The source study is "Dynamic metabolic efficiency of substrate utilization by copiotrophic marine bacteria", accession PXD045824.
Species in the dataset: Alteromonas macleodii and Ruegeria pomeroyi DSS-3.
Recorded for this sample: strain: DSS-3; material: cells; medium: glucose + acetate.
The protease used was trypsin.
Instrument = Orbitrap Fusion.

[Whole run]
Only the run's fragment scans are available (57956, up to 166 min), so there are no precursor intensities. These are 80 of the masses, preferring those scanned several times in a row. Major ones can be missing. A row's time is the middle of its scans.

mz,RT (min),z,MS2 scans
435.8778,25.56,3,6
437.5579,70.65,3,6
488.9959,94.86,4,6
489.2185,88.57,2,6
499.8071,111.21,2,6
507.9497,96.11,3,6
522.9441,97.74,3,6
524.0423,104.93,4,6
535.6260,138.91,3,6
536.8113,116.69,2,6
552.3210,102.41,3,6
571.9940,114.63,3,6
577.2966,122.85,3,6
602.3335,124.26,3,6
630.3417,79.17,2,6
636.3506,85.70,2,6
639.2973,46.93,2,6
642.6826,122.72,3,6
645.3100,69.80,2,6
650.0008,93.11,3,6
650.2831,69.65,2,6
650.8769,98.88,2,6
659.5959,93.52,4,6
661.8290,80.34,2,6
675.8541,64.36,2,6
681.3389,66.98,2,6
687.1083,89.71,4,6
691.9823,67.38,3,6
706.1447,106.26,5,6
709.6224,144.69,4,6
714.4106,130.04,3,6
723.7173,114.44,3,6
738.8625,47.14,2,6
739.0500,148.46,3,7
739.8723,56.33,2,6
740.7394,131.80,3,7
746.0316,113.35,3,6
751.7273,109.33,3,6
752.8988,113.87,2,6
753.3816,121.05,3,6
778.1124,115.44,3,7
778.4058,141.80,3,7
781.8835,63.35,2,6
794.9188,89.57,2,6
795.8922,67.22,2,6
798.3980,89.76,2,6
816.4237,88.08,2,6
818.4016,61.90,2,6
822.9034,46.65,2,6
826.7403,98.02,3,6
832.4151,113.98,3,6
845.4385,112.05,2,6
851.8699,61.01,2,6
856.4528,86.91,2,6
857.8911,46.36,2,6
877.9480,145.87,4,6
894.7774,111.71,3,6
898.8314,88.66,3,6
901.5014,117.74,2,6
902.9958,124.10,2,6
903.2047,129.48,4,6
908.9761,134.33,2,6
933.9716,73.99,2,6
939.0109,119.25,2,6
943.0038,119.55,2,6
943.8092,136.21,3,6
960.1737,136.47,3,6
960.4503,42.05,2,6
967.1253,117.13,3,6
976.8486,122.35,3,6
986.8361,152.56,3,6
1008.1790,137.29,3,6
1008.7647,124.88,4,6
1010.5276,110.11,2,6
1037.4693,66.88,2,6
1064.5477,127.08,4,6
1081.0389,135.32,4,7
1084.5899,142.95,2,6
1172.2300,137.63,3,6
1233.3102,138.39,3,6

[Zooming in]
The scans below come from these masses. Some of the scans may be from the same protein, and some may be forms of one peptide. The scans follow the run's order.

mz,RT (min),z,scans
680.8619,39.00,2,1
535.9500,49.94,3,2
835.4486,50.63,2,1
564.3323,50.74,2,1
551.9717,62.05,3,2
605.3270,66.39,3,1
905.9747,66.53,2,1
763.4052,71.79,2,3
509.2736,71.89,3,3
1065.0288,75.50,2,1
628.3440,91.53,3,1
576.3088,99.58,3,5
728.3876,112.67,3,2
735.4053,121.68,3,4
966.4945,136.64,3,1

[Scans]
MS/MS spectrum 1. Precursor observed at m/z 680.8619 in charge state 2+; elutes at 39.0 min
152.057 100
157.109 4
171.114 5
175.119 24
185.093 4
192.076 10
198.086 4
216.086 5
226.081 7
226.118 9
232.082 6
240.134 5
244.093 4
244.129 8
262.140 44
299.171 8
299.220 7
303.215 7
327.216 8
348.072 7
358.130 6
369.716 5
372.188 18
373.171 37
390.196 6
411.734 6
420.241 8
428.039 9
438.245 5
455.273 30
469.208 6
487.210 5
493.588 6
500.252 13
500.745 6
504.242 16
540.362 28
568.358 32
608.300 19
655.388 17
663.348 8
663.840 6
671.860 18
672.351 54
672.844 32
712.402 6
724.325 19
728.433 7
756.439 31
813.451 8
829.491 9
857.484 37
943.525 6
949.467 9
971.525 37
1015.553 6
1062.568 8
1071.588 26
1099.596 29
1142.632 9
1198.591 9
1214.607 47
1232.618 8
Matched peaks: 262.140 [y(2) +DK]; 390.196 [y(3) +Q]; 504.242 [y(4) +N]; 327.216 [b(3) +RGI]; 455.273 [b(4) +Q]; 568.358 [b(5) +I]; 655.388 [b(6) +S]; 756.439 [b(7) +T]; 857.484 [b(8) +T]; 971.525 [b(9) +N]; 1099.596 [b(10) +Q]; 1214.607 [b(11) +D]; 244.129 [y(2)-H2O]; 372.188 [y(3)-H2O]; 373.171 [y(3)-NH3]; 487.210 [y(4)-NH3]; 438.245 [b(4)-NH3]; 369.716 [b(7)-H2O++]; 420.241 [b(8)-H2O++]; 299.220 [a(3)]; 540.362 [a(5)]; 829.491 [a(8)]; 1071.588 [a(10)]; 671.860 [p-H2O++]; 672.351 [p-NH3++]; 171.114 [internal GI]; 244.093 [internal QD]; 299.171 [internal GIQ]
Sequence: RGIQISTTNQDK
Match confidence: confident
Protein: D-3-phosphoglycerate dehydrogenase (serA, Q5LN57)

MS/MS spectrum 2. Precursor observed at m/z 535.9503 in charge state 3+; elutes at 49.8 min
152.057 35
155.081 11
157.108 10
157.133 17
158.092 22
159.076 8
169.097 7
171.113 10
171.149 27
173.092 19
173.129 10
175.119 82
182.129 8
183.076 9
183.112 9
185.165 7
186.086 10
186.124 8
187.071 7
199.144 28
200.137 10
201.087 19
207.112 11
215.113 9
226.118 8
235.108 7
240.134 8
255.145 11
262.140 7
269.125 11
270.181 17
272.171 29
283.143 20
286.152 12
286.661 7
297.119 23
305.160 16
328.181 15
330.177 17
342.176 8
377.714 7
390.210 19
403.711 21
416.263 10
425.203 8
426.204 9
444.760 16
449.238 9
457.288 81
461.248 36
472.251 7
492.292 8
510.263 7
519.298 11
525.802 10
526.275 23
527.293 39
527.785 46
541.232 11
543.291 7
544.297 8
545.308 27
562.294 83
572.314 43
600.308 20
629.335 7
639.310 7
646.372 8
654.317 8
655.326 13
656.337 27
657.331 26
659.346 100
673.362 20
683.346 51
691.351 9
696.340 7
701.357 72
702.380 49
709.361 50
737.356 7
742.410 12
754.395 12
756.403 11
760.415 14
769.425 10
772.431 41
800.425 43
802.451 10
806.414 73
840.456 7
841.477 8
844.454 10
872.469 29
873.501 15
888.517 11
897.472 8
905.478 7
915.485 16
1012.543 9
Matched peaks: 175.119 [y(1) +R]; 272.171 [y(2) +P]; 457.288 [y(4) +GK]; 572.314 [y(5) +D]; 286.661 [y(5)++]; 659.346 [y(6) +S]; 330.177 [y(6)++]; 806.414 [y(7) +F]; 403.711 [y(7)++]; 905.478 [y(8) +V]; 286.152 [b(2) +ER]; 472.251 [b(4) +SV]; 543.291 [b(5) +A]; 600.308 [b(6) +G]; 701.357 [b(7) +T]; 800.425 [b(8) +V]; 157.108 [y(1)-H2O]; 158.092 [y(1)-NH3]; 255.145 [y(2)-NH3]; 269.125 [b(2)-NH3]; 683.346 [b(7)-H2O]; 342.176 [b(7)-H2O++]; 673.362 [a(7)]; 772.431 [a(8)]
Sequence: ERSVAGTVFSDGKPR
Match confidence: confident
Protein: D-3-phosphoglycerate dehydrogenase (serA, Q5LN57)
Likely interfering peptide: RAALDEIAGR, 2+, precursor 536.30. Ions: 416.263 [y(4)]; 527.293 [b(5)]; 656.337 [b(6)]; 840.456 [b(8)]; 844.454 [y(8)]; 897.472 [b(9)]; 915.485 [y(9)]

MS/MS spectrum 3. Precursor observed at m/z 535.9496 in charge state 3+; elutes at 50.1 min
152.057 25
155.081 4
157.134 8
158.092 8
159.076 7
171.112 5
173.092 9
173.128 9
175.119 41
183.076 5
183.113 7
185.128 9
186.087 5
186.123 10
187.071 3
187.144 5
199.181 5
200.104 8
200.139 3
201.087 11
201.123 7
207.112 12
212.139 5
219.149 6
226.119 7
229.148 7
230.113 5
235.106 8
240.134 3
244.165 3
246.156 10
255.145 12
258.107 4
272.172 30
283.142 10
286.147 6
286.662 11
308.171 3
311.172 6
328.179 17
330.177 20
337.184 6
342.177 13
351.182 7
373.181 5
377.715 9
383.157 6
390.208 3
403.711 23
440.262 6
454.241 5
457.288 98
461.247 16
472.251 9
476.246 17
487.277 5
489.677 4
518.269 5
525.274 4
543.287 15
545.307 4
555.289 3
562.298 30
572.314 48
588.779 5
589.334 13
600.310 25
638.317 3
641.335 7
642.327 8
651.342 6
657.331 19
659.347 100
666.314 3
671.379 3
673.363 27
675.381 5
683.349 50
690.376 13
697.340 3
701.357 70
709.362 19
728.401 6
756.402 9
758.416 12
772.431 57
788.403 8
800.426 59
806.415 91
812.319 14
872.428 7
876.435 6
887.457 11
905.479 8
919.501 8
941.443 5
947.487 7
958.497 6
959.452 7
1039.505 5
The same precursor as scan 2 and at about the same time. Shared peaks include that scan's y(4), y(5), y(5)++, y(6), y(6)++, y(7), y(7)++ and y(8).
Matched peaks: 175.119 [y(1) +R]; 272.172 [y(2) +P]; 457.288 [y(4) +GK]; 229.148 [y(4)++]; 572.314 [y(5) +D]; 286.662 [y(5)++]; 659.347 [y(6) +S]; 330.177 [y(6)++]; 806.415 [y(7) +F]; 403.711 [y(7)++]; 905.479 [y(8) +V]; 286.147 [b(2) +ER]; 373.181 [b(3) +S]; 472.251 [b(4) +V]; 543.287 [b(5) +A]; 600.310 [b(6) +G]; 701.357 [b(7) +T]; 351.182 [b(7)++]; 800.426 [b(8) +V]; 947.487 [b(9) +F]; 158.092 [y(1)-NH3]; 255.145 [y(2)-NH3]; 440.262 [y(4)-NH3]; 555.289 [y(5)-NH3]; 641.335 [y(6)-H2O]; 788.403 [y(7)-H2O]; 454.241 [b(4)-H2O]; 525.274 [b(5)-H2O]; 683.349 [b(7)-H2O]; 342.177 [b(7)-H2O++]; 673.363 [a(7)]; 772.431 [a(8)]; 919.501 [a(9)]; 159.076 [internal GT]; 171.112 [internal VA]; 173.128 [internal TV-CO]; 183.113 [internal TV-H2O]; 186.123 [internal GK]; 201.123 [internal TV]; 207.112 [internal FS-CO]; 230.113 [internal AGT]; 235.106 [internal FS]
Sequence: ERSVAGTVFSDGKPR
Match confidence: confident
Protein: D-3-phosphoglycerate dehydrogenase (serA, Q5LN57)

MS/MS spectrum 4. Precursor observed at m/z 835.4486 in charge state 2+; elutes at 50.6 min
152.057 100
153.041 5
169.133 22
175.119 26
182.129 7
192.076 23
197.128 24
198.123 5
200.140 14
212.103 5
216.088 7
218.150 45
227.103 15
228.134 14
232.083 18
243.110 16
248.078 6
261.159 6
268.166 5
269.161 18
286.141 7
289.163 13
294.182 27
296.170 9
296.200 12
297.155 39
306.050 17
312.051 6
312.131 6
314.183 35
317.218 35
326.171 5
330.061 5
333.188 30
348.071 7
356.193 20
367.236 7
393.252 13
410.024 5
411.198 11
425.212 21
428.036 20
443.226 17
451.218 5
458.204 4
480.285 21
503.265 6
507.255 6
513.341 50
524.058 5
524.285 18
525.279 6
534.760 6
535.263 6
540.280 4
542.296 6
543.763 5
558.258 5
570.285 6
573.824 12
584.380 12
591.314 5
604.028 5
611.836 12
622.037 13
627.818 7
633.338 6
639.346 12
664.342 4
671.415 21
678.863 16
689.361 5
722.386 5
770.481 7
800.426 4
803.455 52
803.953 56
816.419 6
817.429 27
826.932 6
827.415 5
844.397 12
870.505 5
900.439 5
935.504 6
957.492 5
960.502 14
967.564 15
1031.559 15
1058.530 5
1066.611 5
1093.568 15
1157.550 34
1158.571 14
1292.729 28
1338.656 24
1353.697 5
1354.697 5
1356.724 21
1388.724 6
Matched peaks: 218.150 [y(2) +AK]; 317.218 [y(3) +V]; 513.341 [y(5) +PV]; 584.380 [y(6) +A]; 671.415 [y(7) +S]; 770.481 [y(8) +V]; 1031.559 [y(10) +NM(+15.99)]; 1356.724 [y(13) +PEV]; 678.863 [y(13)++]; 200.140 [b(2) +KA]; 314.183 [b(3) +N]; 540.280 [b(5) +PE]; 639.346 [b(6) +V]; 900.439 [b(8) +NM(+15.99)]; 543.763 [b(10)++ +VS]; 1157.550 [b(11) +A]; 627.818 [b(12)++ +P]; 1353.697 [b(13) +V]; 967.564 [y(10)-CH4SO]; 1292.729 [y(13)-CH4SO]; 182.129 [b(2)-H2O]; 296.170 [b(3)-H2O]; 297.155 [b(3)-NH3]; 935.504 [b(9)-CH4SO]; 534.760 [b(10)-H2O++]; 535.263 [b(10)-NH3++]; 1093.568 [b(11)-CH4SO]; 570.285 [b(11)-H2O++]; 803.455 [p-CH4SO++]; 826.932 [p-NH3++]; 268.166 [internal APV]; 296.200 [internal PVV]; 326.171 [internal PEV]; 367.236 [internal APVV]; 803.953 [p-CH4SO++ iso1]; 1354.697 [b(13) iso1]
Sequence: KANPEVNM(+15.99)VSAPVVAK
Match confidence: confident
Protein: D-3-phosphoglycerate dehydrogenase (serA, Q5LN57)

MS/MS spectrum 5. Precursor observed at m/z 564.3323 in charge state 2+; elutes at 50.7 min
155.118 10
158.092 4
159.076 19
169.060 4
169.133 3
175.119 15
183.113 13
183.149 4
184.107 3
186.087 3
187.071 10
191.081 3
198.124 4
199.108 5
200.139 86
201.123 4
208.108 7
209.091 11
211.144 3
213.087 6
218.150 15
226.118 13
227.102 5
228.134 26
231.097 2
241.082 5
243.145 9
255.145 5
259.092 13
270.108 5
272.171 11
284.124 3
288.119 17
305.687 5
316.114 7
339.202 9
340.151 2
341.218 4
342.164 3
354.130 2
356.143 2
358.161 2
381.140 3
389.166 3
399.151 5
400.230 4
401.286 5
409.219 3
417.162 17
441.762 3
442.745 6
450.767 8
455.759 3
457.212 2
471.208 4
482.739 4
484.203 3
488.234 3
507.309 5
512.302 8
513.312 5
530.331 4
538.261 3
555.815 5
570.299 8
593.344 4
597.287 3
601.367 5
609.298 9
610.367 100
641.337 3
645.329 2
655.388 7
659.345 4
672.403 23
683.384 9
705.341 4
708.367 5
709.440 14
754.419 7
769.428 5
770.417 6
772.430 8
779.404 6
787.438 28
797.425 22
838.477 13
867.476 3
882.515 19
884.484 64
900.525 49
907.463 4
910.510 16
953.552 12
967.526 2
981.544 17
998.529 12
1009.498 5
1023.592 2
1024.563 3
Matched peaks: 218.150 [y(2) +AK]; 787.438 [y(7)]; 900.525 [y(8) +L]; 450.767 [y(8)++]; 507.309 [y(9)++ +I]; 228.134 [b(2) +NI]; 341.218 [b(3) +L]; 683.384 [b(6) +GRE]; 797.425 [b(7) +N]; 910.510 [b(8) +L]; 455.759 [b(8)++]; 981.544 [b(9) +A]; 201.123 [y(2)-NH3]; 769.428 [y(7)-H2O]; 770.417 [y(7)-NH3]; 882.515 [y(8)-H2O]; 441.762 [y(8)-H2O++]; 200.139 [a(2)]; 655.388 [a(6)]; 953.552 [a(9)]; 555.815 [p-NH3++]; 457.212 [internal GREN]
Sequence: NILGRENLAK
Match confidence: confident
Protein: D-3-phosphoglycerate dehydrogenase (serA, Q5LN57)
Likely interfering peptide: TGEEVPIQPR, 2+, precursor 563.30. Ions: 159.076 [b(2)]; 175.119 [y(1)]; 272.171 [y(2)]; 288.119 [b(3)]; 400.230 [y(3)]; 417.162 [b(4)]; 513.312 [y(4)]; 610.367 [y(5)]; 709.440 [y(6)]; 838.477 [y(7)]; 967.526 [y(8)]

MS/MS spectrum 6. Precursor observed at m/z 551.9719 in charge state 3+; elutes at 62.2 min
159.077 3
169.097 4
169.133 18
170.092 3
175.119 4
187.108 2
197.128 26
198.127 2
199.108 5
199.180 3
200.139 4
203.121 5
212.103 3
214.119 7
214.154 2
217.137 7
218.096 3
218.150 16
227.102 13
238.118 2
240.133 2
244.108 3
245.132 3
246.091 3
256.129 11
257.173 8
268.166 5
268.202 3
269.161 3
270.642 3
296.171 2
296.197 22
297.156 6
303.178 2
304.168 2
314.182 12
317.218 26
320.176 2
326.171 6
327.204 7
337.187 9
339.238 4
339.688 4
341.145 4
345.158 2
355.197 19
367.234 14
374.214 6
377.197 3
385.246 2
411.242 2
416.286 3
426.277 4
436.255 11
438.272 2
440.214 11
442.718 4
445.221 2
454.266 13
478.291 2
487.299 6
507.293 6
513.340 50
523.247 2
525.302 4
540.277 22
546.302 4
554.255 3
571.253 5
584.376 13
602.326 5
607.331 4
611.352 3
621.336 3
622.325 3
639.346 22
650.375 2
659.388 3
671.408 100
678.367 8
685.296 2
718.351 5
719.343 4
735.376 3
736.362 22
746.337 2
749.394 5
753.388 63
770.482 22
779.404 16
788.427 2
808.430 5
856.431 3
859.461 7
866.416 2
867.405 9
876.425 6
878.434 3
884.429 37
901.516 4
Relative to scan 4, this peptide measures about 15.99 Da lighter. The peaks in common include scan 4's b(5), b(6), y(2), y(3), y(5), y(6), y(7) and y(8).
Matched peaks: 218.150 [y(2) +AK]; 317.218 [y(3) +V]; 416.286 [y(4) +V]; 513.340 [y(5) +P]; 257.173 [y(5)++]; 584.376 [y(6) +A]; 671.408 [y(7) +S]; 770.482 [y(8) +V]; 901.516 [y(9) +M]; 200.139 [b(2) +KA]; 314.182 [b(3) +N]; 540.277 [b(5) +PE]; 270.642 [b(5)++]; 639.346 [b(6) +V]; 320.176 [b(6)++]; 753.388 [b(7) +N]; 377.197 [b(7)++]; 884.429 [b(8) +M]; 442.718 [b(8)++]; 327.204 [y(7)-H2O++]; 296.171 [b(3)-H2O]; 297.156 [b(3)-NH3]; 523.247 [b(5)-NH3]; 621.336 [b(6)-H2O]; 622.325 [b(6)-NH3]; 735.376 [b(7)-H2O]; 736.362 [b(7)-NH3]; 866.416 [b(8)-H2O]; 867.405 [b(8)-NH3]; 611.352 [a(6)]; 856.431 [a(8)]; 159.077 [internal SA]; 169.097 [internal AP]; 169.133 [internal PV-CO]; 187.108 [internal VS]; 197.128 [internal PV]; 199.108 [internal PE-CO]; 212.103 [internal NP]; 214.119 [internal VN]; 218.096 [internal NM-CO]; 227.102 [internal PE]; 238.118 [internal SAP-H2O]; 246.091 [internal NM]; 256.129 [internal SAP]; 268.166 [internal APV]; 296.197 [internal PVV]; 326.171 [internal PEV]; 341.145 [internal NPE]; 345.158 [internal VNM]; 355.197 [internal VSAP]; 367.234 [internal APVV]; 440.214 [internal NPEV]; 571.253 [internal PEVNM]
Sequence: KANPEVNMVSAPVVAK
Match confidence: confident
Protein: D-3-phosphoglycerate dehydrogenase (serA, Q5LN57)

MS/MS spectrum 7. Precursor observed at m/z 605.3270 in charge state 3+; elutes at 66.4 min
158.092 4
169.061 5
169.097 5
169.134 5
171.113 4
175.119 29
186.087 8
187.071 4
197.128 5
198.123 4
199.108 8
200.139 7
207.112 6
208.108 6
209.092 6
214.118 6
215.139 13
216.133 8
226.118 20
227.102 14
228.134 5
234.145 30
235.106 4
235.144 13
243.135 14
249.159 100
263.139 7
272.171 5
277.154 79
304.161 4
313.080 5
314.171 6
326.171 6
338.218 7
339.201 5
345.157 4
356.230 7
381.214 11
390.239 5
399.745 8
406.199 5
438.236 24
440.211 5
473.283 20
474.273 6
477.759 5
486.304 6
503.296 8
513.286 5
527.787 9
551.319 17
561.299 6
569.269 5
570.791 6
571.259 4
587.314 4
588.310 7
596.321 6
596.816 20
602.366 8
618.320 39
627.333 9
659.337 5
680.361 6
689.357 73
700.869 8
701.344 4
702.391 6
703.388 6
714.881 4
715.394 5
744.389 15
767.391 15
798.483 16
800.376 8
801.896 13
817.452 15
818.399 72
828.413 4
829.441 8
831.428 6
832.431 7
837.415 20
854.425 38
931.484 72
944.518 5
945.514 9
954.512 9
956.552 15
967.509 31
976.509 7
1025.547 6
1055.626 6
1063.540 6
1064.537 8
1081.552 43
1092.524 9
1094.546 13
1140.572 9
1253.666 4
Matched peaks: 175.119 [y(1) +R]; 304.161 [y(2) +E]; 503.296 [y(4) +AK]; 602.366 [y(5) +V]; 798.483 [y(7) +PV]; 399.745 [y(7)++]; 956.552 [y(9) +SA]; 1055.626 [y(10) +V]; 186.087 [b(2) +AN]; 169.061 [b(2)-NH3]; 1092.524 [b(11)-H2O]; 158.092 [a(2)]
Sequence: ANPEVNMVSAPVVAKER at M+3
Match confidence: likely
Protein: D-3-phosphoglycerate dehydrogenase (serA, Q5LN57), if the peptide is right

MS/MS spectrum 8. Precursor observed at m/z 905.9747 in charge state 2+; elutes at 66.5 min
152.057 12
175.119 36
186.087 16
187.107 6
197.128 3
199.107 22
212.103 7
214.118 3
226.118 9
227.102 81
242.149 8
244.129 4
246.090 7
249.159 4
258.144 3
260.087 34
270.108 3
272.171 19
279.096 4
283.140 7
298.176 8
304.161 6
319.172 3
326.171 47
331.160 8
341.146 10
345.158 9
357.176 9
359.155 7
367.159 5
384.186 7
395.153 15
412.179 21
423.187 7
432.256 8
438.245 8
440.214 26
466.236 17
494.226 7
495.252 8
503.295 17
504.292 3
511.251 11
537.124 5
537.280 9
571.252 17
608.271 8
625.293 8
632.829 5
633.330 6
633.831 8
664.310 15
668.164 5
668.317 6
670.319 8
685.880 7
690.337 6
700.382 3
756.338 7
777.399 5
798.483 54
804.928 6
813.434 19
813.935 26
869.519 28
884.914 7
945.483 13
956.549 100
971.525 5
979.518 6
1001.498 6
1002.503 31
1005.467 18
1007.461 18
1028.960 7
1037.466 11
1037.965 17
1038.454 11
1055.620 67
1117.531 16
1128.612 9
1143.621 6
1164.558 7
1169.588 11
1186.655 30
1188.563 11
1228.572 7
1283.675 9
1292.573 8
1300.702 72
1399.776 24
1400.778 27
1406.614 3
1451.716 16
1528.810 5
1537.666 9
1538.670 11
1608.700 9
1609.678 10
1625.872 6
Matched peaks: 175.119 [y(1) +R]; 304.161 [y(2) +E]; 432.256 [y(3) +K]; 503.295 [y(4) +A]; 798.483 [y(7) +PVV]; 869.519 [y(8) +A]; 956.549 [y(9) +S]; 1055.620 [y(10) +V]; 1186.655 [y(11) +M]; 1300.702 [y(12) +N]; 1399.776 [y(13) +V]; 700.382 [y(13)++]; 1528.810 [y(14) +E]; 1625.872 [y(15) +P]; 813.434 [y(15)++]; 186.087 [b(2) +AN]; 283.140 [b(3) +P]; 412.179 [b(4) +E]; 511.251 [b(5) +V]; 625.293 [b(6) +N]; 756.338 [b(7) +M]; 1283.675 [y(12)-NH3]; 804.928 [y(15)-NH3++]; 395.153 [b(4)-NH3]; 494.226 [b(5)-NH3]; 608.271 [b(6)-NH3]; 384.186 [a(4)]; 187.107 [internal VS]; 197.128 [internal PV]; 199.107 [internal PE-CO]; 212.103 [internal NP]; 214.118 [internal VN]; 227.102 [internal PE]; 246.090 [internal NM]; 258.144 [internal KE]; 326.171 [internal PEV]; 341.146 [internal NPE]; 345.158 [internal VNM]; 440.214 [internal NPEV]; 571.252 [internal PEVNM]; 670.319 [internal PEVNMV]; 813.935 [y(15)++ iso1]; 1400.778 [y(13) iso1]
Sequence: ANPEVNMVSAPVVAKER
Match confidence: confident
Protein: D-3-phosphoglycerate dehydrogenase (serA, Q5LN57)

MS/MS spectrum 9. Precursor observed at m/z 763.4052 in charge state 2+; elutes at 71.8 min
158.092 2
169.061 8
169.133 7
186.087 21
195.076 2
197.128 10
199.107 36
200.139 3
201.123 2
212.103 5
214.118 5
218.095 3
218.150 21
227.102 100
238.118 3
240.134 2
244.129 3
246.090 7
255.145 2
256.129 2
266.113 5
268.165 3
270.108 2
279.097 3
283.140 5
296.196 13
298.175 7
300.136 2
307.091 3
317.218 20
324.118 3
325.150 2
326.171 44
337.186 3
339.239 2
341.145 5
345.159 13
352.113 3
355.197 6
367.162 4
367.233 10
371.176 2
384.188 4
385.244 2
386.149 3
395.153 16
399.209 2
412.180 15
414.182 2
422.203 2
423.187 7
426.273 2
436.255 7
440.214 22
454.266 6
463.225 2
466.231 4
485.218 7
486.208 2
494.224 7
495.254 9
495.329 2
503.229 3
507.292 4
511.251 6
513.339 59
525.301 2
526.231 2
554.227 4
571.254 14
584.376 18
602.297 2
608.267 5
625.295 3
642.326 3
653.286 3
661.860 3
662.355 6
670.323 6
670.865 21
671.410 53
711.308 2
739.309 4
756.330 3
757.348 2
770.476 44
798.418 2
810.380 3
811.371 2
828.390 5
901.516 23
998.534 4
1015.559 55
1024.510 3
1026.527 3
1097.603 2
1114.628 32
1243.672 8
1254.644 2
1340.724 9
Against scan 6, this peptide measures about 128.10 Da lighter. Shared peaks include scan 6's y(2), y(3), y(5), y(6), y(7), y(8) and y(9). Moved by the same mass: that scan's b(3) to 186.087 (b(2) here), b(5) to 412.180 (b(4) here), b(6) to 511.251 (b(5) here), b(7) to 625.295 (b(6) here), b(8) to 756.330 (b(7) here).
Matched peaks: 218.150 [y(2) +AK]; 317.218 [y(3) +V]; 513.339 [y(5) +PV]; 584.376 [y(6) +A]; 671.410 [y(7) +S]; 770.476 [y(8) +V]; 901.516 [y(9) +M]; 1015.559 [y(10) +N]; 1114.628 [y(11) +V]; 1243.672 [y(12) +E]; 1340.724 [y(13) +P]; 670.865 [y(13)++]; 186.087 [b(2) +AN]; 283.140 [b(3) +P]; 412.180 [b(4) +E]; 511.251 [b(5) +V]; 625.295 [b(6) +N]; 756.330 [b(7) +M]; 200.139 [y(2)-H2O]; 201.123 [y(2)-NH3]; 998.534 [y(10)-NH3]; 1097.603 [y(11)-NH3]; 661.860 [y(13)-H2O++]; 662.355 [y(13)-NH3++]; 169.061 [b(2)-NH3]; 266.113 [b(3)-NH3]; 395.153 [b(4)-NH3]; 494.224 [b(5)-NH3]; 608.267 [b(6)-NH3]; 739.309 [b(7)-NH3]; 158.092 [a(2)]; 255.145 [a(3)]; 384.188 [a(4)]; 169.133 [internal PV-CO]; 197.128 [internal PV]; 199.107 [internal PE-CO]; 212.103 [internal NP]; 214.118 [internal VN]; 218.095 [internal NM-CO]; 227.102 [internal PE]; 238.118 [internal SAP-H2O]; 246.090 [internal NM]; 256.129 [internal SAP]; 268.165 [internal APV]; 296.196 [internal PVV]; 326.171 [internal PEV]; 341.145 [internal NPE]; 345.159 [internal VNM]; 355.197 [internal VSAP]; 367.233 [internal APVV]; 440.214 [internal NPEV]; 571.254 [internal PEVNM]; 670.323 [internal PEVNMV]
Sequence: ANPEVNMVSAPVVAK
Match confidence: confident
Protein: D-3-phosphoglycerate dehydrogenase (serA, Q5LN57)

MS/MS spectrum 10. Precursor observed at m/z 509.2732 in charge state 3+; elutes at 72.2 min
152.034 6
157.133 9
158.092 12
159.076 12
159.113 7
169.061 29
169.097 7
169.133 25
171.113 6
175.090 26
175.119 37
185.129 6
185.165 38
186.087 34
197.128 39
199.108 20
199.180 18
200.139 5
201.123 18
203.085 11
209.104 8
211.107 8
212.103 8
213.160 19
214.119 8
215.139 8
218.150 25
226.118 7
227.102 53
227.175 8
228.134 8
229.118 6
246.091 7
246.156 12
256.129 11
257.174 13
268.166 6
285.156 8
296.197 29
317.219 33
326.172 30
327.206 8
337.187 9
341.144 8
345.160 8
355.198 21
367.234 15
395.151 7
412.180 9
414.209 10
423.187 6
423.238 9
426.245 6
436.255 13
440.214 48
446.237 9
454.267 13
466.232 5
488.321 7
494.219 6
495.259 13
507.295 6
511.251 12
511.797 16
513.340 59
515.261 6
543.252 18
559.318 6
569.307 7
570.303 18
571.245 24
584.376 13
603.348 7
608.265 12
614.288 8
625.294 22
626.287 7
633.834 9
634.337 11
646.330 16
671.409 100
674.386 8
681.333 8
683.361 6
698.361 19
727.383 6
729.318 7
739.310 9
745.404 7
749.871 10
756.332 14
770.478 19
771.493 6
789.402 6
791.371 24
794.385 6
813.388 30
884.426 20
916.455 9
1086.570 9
Same neutral mass as scan 9, at another charge and at about the same time. Shared peaks include scan 9's b(6), b(7), y(2), y(3), y(5), y(6), y(7) and y(8).
Matched peaks: 218.150 [y(2) +AK]; 317.219 [y(3) +V]; 159.113 [y(3)++]; 513.340 [y(5) +PV]; 257.174 [y(5)++]; 584.376 [y(6) +A]; 671.409 [y(7) +S]; 770.478 [y(8) +V]; 186.087 [b(2) +AN]; 412.180 [b(4) +PE]; 511.251 [b(5) +V]; 625.294 [b(6) +N]; 756.332 [b(7) +M]; 200.139 [y(2)-H2O]; 201.123 [y(2)-NH3]; 327.206 [y(7)-H2O++]; 169.061 [b(2)-NH3]; 608.265 [b(6)-NH3]; 739.310 [b(7)-NH3]; 158.092 [a(2)]; 256.129 [internal SAP]; 268.166 [internal APV]; 296.197 [internal PVV]; 326.172 [internal PEV]; 341.144 [internal NPE]; 345.160 [internal VNM]; 355.198 [internal VSAP]; 367.234 [internal APVV]; 440.214 [internal NPEV]
Sequence: ANPEVNMVSAPVVAK
Match confidence: confident
Protein: D-3-phosphoglycerate dehydrogenase (serA, Q5LN57)
Likely interfering peptide: MADQFFTR, 2+, precursor 508.24. Ions: 175.119 [y(1)]; 203.085 [b(2)]; 423.238 [y(3)]; 570.303 [y(4)]; 698.361 [y(5)]; 813.388 [y(6)]; 884.426 [y(7)]

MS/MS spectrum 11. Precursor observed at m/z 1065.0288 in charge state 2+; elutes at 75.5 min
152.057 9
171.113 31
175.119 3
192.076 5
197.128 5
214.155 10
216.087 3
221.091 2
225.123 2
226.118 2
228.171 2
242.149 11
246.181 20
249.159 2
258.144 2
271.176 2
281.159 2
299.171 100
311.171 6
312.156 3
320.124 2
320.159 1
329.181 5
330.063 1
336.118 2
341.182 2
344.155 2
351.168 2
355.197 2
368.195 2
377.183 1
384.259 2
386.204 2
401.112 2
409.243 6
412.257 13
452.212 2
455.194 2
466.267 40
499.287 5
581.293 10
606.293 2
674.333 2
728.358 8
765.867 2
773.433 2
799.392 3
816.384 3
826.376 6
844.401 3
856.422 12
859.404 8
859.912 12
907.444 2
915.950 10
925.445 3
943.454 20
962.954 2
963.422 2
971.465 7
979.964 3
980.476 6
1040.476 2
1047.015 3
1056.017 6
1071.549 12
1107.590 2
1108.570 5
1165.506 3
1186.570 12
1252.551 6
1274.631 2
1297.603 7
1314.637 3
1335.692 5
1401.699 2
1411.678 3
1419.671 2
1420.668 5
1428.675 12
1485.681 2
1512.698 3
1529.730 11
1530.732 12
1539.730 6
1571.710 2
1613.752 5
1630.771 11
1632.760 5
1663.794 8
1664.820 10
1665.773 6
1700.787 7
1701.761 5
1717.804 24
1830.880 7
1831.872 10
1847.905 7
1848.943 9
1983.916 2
Matched peaks: 246.181 [y(2) +VK]; 409.243 [y(3) +Y]; 466.267 [y(4) +G]; 581.293 [y(5) +D]; 728.358 [y(6) +F]; 799.392 [y(7) +A]; 856.422 [y(8) +G]; 943.454 [y(9) +S]; 1071.549 [y(10) +K]; 1186.570 [y(11) +D]; 1314.637 [y(12) +Q]; 1428.675 [y(13) +N]; 1529.730 [y(14) +T]; 1630.771 [y(15) +T]; 1717.804 [y(16) +S]; 859.404 [y(16)++]; 1830.880 [y(17) +I]; 915.950 [y(17)++]; 171.113 [b(2) +GI]; 299.171 [b(3) +Q]; 412.257 [b(4) +I]; 499.287 [b(5) +S]; 1401.699 [b(14)]; 1663.794 [b(16) +FD]; 228.171 [y(2)-H2O]; 925.445 [y(9)-H2O]; 1297.603 [y(12)-NH3]; 1512.698 [y(14)-NH3]; 1613.752 [y(15)-NH3]; 1700.787 [y(16)-NH3]; 907.444 [y(17)-NH3++]; 971.465 [y(18)-NH3++]; 281.159 [b(3)-H2O]; 271.176 [a(3)]; 384.259 [a(4)]; 1056.017 [p-H2O++]; 214.155 [internal IQ-CO]; 221.091 [internal GY]; 242.149 [internal IQ]; 311.171 [internal QIS-H2O]; 320.124 [internal FDG]; 320.159 [internal GYV]; 329.181 [internal QIS]; 336.118 [internal DGY]; 344.155 [internal TNQ]; 859.912 [y(16)++ iso1]; 1530.732 [y(14) iso1]; 1831.872 [y(17) iso1]
Sequence: GIQISTTNQDKSGAFDGYVK
Match confidence: confident
Protein: D-3-phosphoglycerate dehydrogenase (serA, Q5LN57)

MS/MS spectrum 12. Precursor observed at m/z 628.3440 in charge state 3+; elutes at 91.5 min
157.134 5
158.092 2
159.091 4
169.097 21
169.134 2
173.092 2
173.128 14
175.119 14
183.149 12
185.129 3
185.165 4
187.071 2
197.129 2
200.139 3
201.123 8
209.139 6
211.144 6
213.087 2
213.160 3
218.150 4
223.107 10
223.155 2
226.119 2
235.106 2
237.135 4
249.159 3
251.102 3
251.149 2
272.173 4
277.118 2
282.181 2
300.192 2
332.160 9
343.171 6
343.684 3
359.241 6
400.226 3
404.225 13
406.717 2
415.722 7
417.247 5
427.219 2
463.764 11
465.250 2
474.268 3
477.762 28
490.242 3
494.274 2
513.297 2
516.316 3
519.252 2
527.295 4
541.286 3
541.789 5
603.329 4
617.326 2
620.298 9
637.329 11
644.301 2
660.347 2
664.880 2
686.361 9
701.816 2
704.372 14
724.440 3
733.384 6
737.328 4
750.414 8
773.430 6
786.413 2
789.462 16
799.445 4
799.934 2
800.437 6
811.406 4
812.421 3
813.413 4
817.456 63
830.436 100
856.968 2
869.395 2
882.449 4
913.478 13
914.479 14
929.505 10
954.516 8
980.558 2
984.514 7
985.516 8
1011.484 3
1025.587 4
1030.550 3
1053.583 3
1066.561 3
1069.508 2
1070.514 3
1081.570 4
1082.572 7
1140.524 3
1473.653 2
Matched peaks: 175.119 [y(1) +R]; 404.225 [y(3) +QT]; 519.252 [y(4) +D]; 620.298 [y(5) +T]; 733.384 [y(6) +L]; 830.436 [y(7) +P]; 415.722 [y(7)++]; 929.505 [y(8) +V]; 1066.561 [y(9) +H]; 343.171 [b(3) +RAD]; 490.242 [b(4) +F]; 603.329 [b(5) +I]; 704.372 [b(6) +T]; 817.456 [b(7) +L]; 954.516 [b(8) +H]; 477.762 [b(8)++]; 1053.583 [b(9) +V]; 527.295 [b(9)++]; 158.092 [y(1)-NH3]; 812.421 [y(7)-H2O]; 813.413 [y(7)-NH3]; 406.717 [y(7)-H2O++]; 686.361 [b(6)-H2O]; 343.684 [b(6)-H2O++]; 799.445 [b(7)-H2O]; 800.437 [b(7)-NH3]; 400.226 [b(7)-H2O++]; 789.462 [a(7)]; 1025.587 [a(9)]; 169.134 [internal VP-CO]; 183.149 [internal PL-CO]; 187.071 [internal AD]; 197.129 [internal VP]; 209.139 [internal HV-CO]; 211.144 [internal PL]; 223.155 [internal LH-CO]; 237.135 [internal HV]; 251.149 [internal LH]; 427.219 [internal PLTD]
Sequence: RADFITLHVPLTDQTR
Match confidence: confident
Protein: D-3-phosphoglycerate dehydrogenase (serA, Q5LN57)
Likely interfering peptide: APIFEDKVVDHIVAQAK, 3+, precursor 627.35. Ions: 169.097 [b(2)]; 218.150 [y(2)]; 282.181 [b(3)]; 417.247 [y(4)]; 516.316 [y(5)]; 980.558 [y(9)]

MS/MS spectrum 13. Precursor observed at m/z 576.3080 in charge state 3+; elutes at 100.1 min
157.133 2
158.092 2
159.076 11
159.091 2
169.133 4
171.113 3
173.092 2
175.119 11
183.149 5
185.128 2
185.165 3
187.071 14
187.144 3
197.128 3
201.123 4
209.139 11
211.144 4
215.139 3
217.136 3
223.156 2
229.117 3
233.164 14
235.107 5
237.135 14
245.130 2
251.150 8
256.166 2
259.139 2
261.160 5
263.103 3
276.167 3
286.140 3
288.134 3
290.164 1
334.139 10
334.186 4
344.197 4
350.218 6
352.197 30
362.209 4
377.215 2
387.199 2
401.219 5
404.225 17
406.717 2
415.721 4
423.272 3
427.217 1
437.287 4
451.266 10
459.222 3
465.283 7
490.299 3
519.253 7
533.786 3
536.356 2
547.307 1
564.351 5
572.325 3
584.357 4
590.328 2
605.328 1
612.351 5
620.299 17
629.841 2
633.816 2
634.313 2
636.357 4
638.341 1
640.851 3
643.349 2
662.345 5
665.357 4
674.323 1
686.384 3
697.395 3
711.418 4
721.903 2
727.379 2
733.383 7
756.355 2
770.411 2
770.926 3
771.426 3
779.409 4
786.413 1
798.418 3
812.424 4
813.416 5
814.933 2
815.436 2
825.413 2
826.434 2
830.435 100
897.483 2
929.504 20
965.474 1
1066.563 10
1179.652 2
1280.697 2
Compared with scan 12, this peptide measures about 156.11 Da lighter. Shared peaks include that scan's y(3), y(4), y(5), y(6), y(7), y(7)++, y(8) and y(9). Moved by the same mass: scan 12's b(4) to 334.139 (b(3) here), b(8) to 798.418 (b(7) here), b(9) to 897.483 (b(8) here).
Matched peaks: 175.119 [y(1) +R]; 276.167 [y(2) +T]; 404.225 [y(3) +Q]; 519.253 [y(4) +D]; 620.299 [y(5) +T]; 733.383 [y(6) +L]; 830.435 [y(7) +P]; 415.721 [y(7)++]; 929.504 [y(8) +V]; 1066.563 [y(9) +H]; 533.786 [y(9)++]; 1179.652 [y(10) +L]; 590.328 [y(10)++]; 1280.697 [y(11) +T]; 640.851 [y(11)++]; 697.395 [y(12)++ +I]; 770.926 [y(13)++ +F]; 187.071 [b(2) +AD]; 334.139 [b(3) +F]; 798.418 [b(7)]; 897.483 [b(8) +V]; 662.345 [b(12)++]; 158.092 [y(1)-NH3]; 259.139 [y(2)-NH3]; 387.199 [y(3)-NH3]; 812.424 [y(7)-H2O]; 813.416 [y(7)-NH3]; 406.717 [y(7)-H2O++]; 643.349 [b(6)-H2O]; 159.076 [a(2)]; 169.133 [internal VP-CO]; 183.149 [internal PL-CO]; 187.144 [internal IT-CO]; 197.128 [internal VP]; 209.139 [internal HV-CO]; 211.144 [internal PL]; 215.139 [internal IT]; 223.156 [internal LH-CO]; 233.164 [internal FI-CO]; 235.107 [internal DF-CO]; 237.135 [internal HV]; 251.150 [internal LH]; 261.160 [internal FI]; 263.103 [internal DF]; 334.186 [internal HVP]; 344.197 [internal FIT-H2O]; 350.218 [internal LHV]; 352.197 [internal TLH]; 362.209 [internal FIT]; 427.217 [internal PLTD]; 451.266 [internal TLHV]; 465.283 [internal ITLH]; 771.426 [y(13)++ iso1]
Sequence: ADFITLHVPLTDQTR
Match confidence: confident
Protein: D-3-phosphoglycerate dehydrogenase (serA, Q5LN57)

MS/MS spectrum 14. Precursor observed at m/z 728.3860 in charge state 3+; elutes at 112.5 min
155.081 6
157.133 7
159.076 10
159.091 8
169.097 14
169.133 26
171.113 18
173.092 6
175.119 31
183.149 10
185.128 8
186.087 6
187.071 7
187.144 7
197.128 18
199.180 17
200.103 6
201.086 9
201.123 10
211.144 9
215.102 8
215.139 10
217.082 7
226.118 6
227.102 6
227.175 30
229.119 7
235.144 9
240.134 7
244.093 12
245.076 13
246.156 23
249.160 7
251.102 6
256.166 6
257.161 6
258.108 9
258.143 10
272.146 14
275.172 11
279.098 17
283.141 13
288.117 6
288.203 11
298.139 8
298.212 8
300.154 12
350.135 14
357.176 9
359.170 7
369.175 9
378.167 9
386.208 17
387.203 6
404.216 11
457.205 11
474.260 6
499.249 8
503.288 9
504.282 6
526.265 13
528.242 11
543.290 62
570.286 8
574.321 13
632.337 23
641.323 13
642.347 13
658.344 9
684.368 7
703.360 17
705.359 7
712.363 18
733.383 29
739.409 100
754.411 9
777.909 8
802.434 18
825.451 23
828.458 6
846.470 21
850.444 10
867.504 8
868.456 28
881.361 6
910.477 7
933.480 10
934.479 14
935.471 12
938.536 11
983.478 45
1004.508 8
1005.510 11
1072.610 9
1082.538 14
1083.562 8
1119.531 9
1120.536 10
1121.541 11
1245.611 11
Matched peaks: 175.119 [y(1) +R]; 246.156 [y(2) +A]; 543.290 [y(5) +PAE]; 272.146 [y(5)++]; 642.347 [y(6) +V]; 739.409 [y(7) +P]; 868.456 [y(8) +E]; 983.478 [y(9) +D]; 1082.538 [y(10) +V]; 1245.611 [y(11) +Y]; 828.458 [y(15)++]; 457.205 [b(6)]; 528.242 [b(7) +A]; 641.323 [b(8) +I]; 712.363 [b(9) +A]; 825.451 [b(10) +L]; 938.536 [b(11) +L]; 526.265 [y(5)-NH3]; 850.444 [y(8)-H2O]; 684.368 [a(9)]; 186.087 [internal AGG]; 200.103 [internal AAG]; 244.093 [internal GGE]; 256.166 [internal AIA]; 258.108 [internal GEA]; 298.139 [internal PAE]; 298.212 [internal IAL]; 369.175 [internal PAEA]; 378.167 [internal YVD]
Sequence: AAAGGEAIALLYVDEPVPAEAR
Match confidence: confident
Protein: D-3-phosphoglycerate dehydrogenase (serA, Q5LN57)

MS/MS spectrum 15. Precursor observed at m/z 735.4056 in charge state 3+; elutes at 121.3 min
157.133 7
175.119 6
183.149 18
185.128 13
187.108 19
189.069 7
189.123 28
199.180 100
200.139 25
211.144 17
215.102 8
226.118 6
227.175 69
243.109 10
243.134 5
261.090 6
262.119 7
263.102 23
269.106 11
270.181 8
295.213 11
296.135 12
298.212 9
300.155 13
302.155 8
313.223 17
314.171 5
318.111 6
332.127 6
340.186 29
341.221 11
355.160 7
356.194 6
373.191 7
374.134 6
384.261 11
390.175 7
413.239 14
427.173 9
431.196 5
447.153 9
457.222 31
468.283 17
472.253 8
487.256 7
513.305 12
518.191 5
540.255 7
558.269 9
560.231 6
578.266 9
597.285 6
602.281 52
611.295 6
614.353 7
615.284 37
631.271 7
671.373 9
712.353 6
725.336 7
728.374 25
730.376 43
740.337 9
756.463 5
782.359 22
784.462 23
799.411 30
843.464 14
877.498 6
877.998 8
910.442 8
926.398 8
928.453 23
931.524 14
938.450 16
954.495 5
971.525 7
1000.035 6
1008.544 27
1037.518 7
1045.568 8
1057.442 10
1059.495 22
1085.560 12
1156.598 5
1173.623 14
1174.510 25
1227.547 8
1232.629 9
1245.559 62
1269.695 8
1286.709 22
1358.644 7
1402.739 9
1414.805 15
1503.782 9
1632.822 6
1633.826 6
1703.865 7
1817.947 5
Matched peaks: 189.123 [y(2) +VA]; 200.139 [b(2) +AK]; 313.223 [b(3) +L]; 384.261 [b(4) +A]; 513.305 [b(5) +E]; 614.353 [b(6) +T]; 671.373 [b(7) +G]; 784.462 [b(8) +L]; 931.524 [b(9) +F]; 1045.568 [b(10) +N]; 1173.623 [b(11) +Q]; 1286.709 [b(12) +I]; 1414.805 [b(13) +K]; 877.498 [b(16)++ +PLE]; 1008.544 [b(18)++ +FD]; 1402.739 [y(12)-H2O]; 295.213 [b(3)-H2O]; 1156.598 [b(11)-NH3]; 1269.695 [b(12)-NH3]; 1000.035 [b(18)-NH3++]; 756.463 [a(8)]; 877.998 [b(16)++ iso1]
Sequence: AKLAETGLFNQIKPLEFDVA
Match confidence: confident
Protein: D-3-phosphoglycerate dehydrogenase (serA, Q5LN57)
Likely interfering peptide: LLADMEALGTHMGL, 2+, precursor 736.37. Ions: 227.175 [b(2)]; 298.212 [b(3)]; 413.239 [b(4)]; 457.222 [y(4)]; 558.269 [y(5)]; 728.374 [y(7)]; 799.411 [y(8)]; 928.453 [y(9)]; 1059.495 [y(10)]; 1245.559 [y(12)]; 1358.644 [y(13)]

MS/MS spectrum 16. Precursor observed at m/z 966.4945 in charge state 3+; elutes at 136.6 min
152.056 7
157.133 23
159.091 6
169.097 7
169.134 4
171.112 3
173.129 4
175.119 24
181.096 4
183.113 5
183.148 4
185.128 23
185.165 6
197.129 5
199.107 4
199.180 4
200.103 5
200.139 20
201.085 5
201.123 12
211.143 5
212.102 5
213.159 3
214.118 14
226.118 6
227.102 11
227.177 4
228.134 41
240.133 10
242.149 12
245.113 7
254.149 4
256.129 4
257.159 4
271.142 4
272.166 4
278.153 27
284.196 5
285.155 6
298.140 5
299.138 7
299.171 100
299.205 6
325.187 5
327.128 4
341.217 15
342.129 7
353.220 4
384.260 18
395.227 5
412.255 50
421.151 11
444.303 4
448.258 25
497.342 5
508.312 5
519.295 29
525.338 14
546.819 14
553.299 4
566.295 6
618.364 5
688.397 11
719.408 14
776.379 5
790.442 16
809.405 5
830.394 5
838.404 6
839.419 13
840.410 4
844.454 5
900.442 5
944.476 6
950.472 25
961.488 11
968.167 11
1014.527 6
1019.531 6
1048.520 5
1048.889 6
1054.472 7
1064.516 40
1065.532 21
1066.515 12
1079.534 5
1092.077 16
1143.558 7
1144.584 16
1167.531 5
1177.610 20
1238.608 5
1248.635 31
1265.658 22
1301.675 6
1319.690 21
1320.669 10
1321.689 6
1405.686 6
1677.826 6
Matched peaks: 278.153 [y(2) +MK]; 448.258 [y(4) +GI]; 519.295 [y(5) +A]; 618.364 [y(6) +V]; 719.408 [y(7) +T]; 790.442 [y(8) +A]; 950.472 [y(9) +C(+57.02)]; 1064.516 [y(10) +N]; 1177.610 [y(11) +L]; 1248.635 [y(12) +A]; 1319.690 [y(13) +A]; 1677.826 [y(16) +MNL]; 839.419 [y(16)++]; 185.128 [b(2) +AI]; 299.171 [b(3) +N]; 412.255 [b(4) +I]; 525.338 [b(5) +L]; 688.397 [b(6) +Y]; 961.488 [b(9) +DGT]; 1301.675 [y(13)-H2O]; 395.227 [b(4)-NH3]; 508.312 [b(5)-NH3]; 944.476 [b(9)-NH3]; 1014.527 [b(10)-H2O]; 157.133 [a(2)]; 384.260 [a(4)]; 497.342 [a(5)]; 171.112 [internal VA]; 173.129 [internal TV-CO]; 183.113 [internal TV-H2O]; 199.180 [internal IL-CO]; 200.139 [internal IN-CO]; 201.123 [internal TV]; 227.177 [internal IL]; 228.134 [internal IN]; 242.149 [internal AGI]; 341.217 [internal INI]
Sequence: AINILYDGTASTMNLAALNC(+57.02)ATVAGIMK
Match confidence: confident
Protein: D-3-phosphoglycerate dehydrogenase (serA, Q5LN57)

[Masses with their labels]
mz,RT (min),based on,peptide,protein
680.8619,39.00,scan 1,RGIQISTTNQDK,serA
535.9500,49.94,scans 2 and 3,ERSVAGTVFSDGKPR,serA
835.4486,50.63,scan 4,KANPEVNM(+15.99)VSAPVVAK,serA
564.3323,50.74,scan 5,NILGRENLAK,serA
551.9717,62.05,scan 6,KANPEVNMVSAPVVAK,serA
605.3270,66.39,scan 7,ANPEVNMVSAPVVAKER at M+3 (uncertain),"serA, if the peptide is right"
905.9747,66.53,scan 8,ANPEVNMVSAPVVAKER,serA
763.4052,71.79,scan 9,ANPEVNMVSAPVVAK,serA
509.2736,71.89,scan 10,ANPEVNMVSAPVVAK,serA
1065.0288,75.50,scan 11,GIQISTTNQDKSGAFDGYVK,serA
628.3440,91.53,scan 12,RADFITLHVPLTDQTR,serA
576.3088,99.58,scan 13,ADFITLHVPLTDQTR,serA
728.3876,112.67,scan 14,AAAGGEAIALLYVDEPVPAEAR,serA
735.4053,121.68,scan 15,AKLAETGLFNQIKPLEFDVA,serA
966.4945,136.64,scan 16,AINILYDGTASTMNLAALNC(+57.02)ATVAGIMK,serA

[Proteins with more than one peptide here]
- Scans 1, 2, 3, 4, 5, 6, 8, 9, 10, 11, 12, 13, 14, 15 and 16: 12 peptides of D-3-phosphoglycerate dehydrogenase (serA, Q5LN57). These scans cover residues 197-222, 351-416, 425-439 and 490-531 of its 531 residues. Scan 7 may belong here too.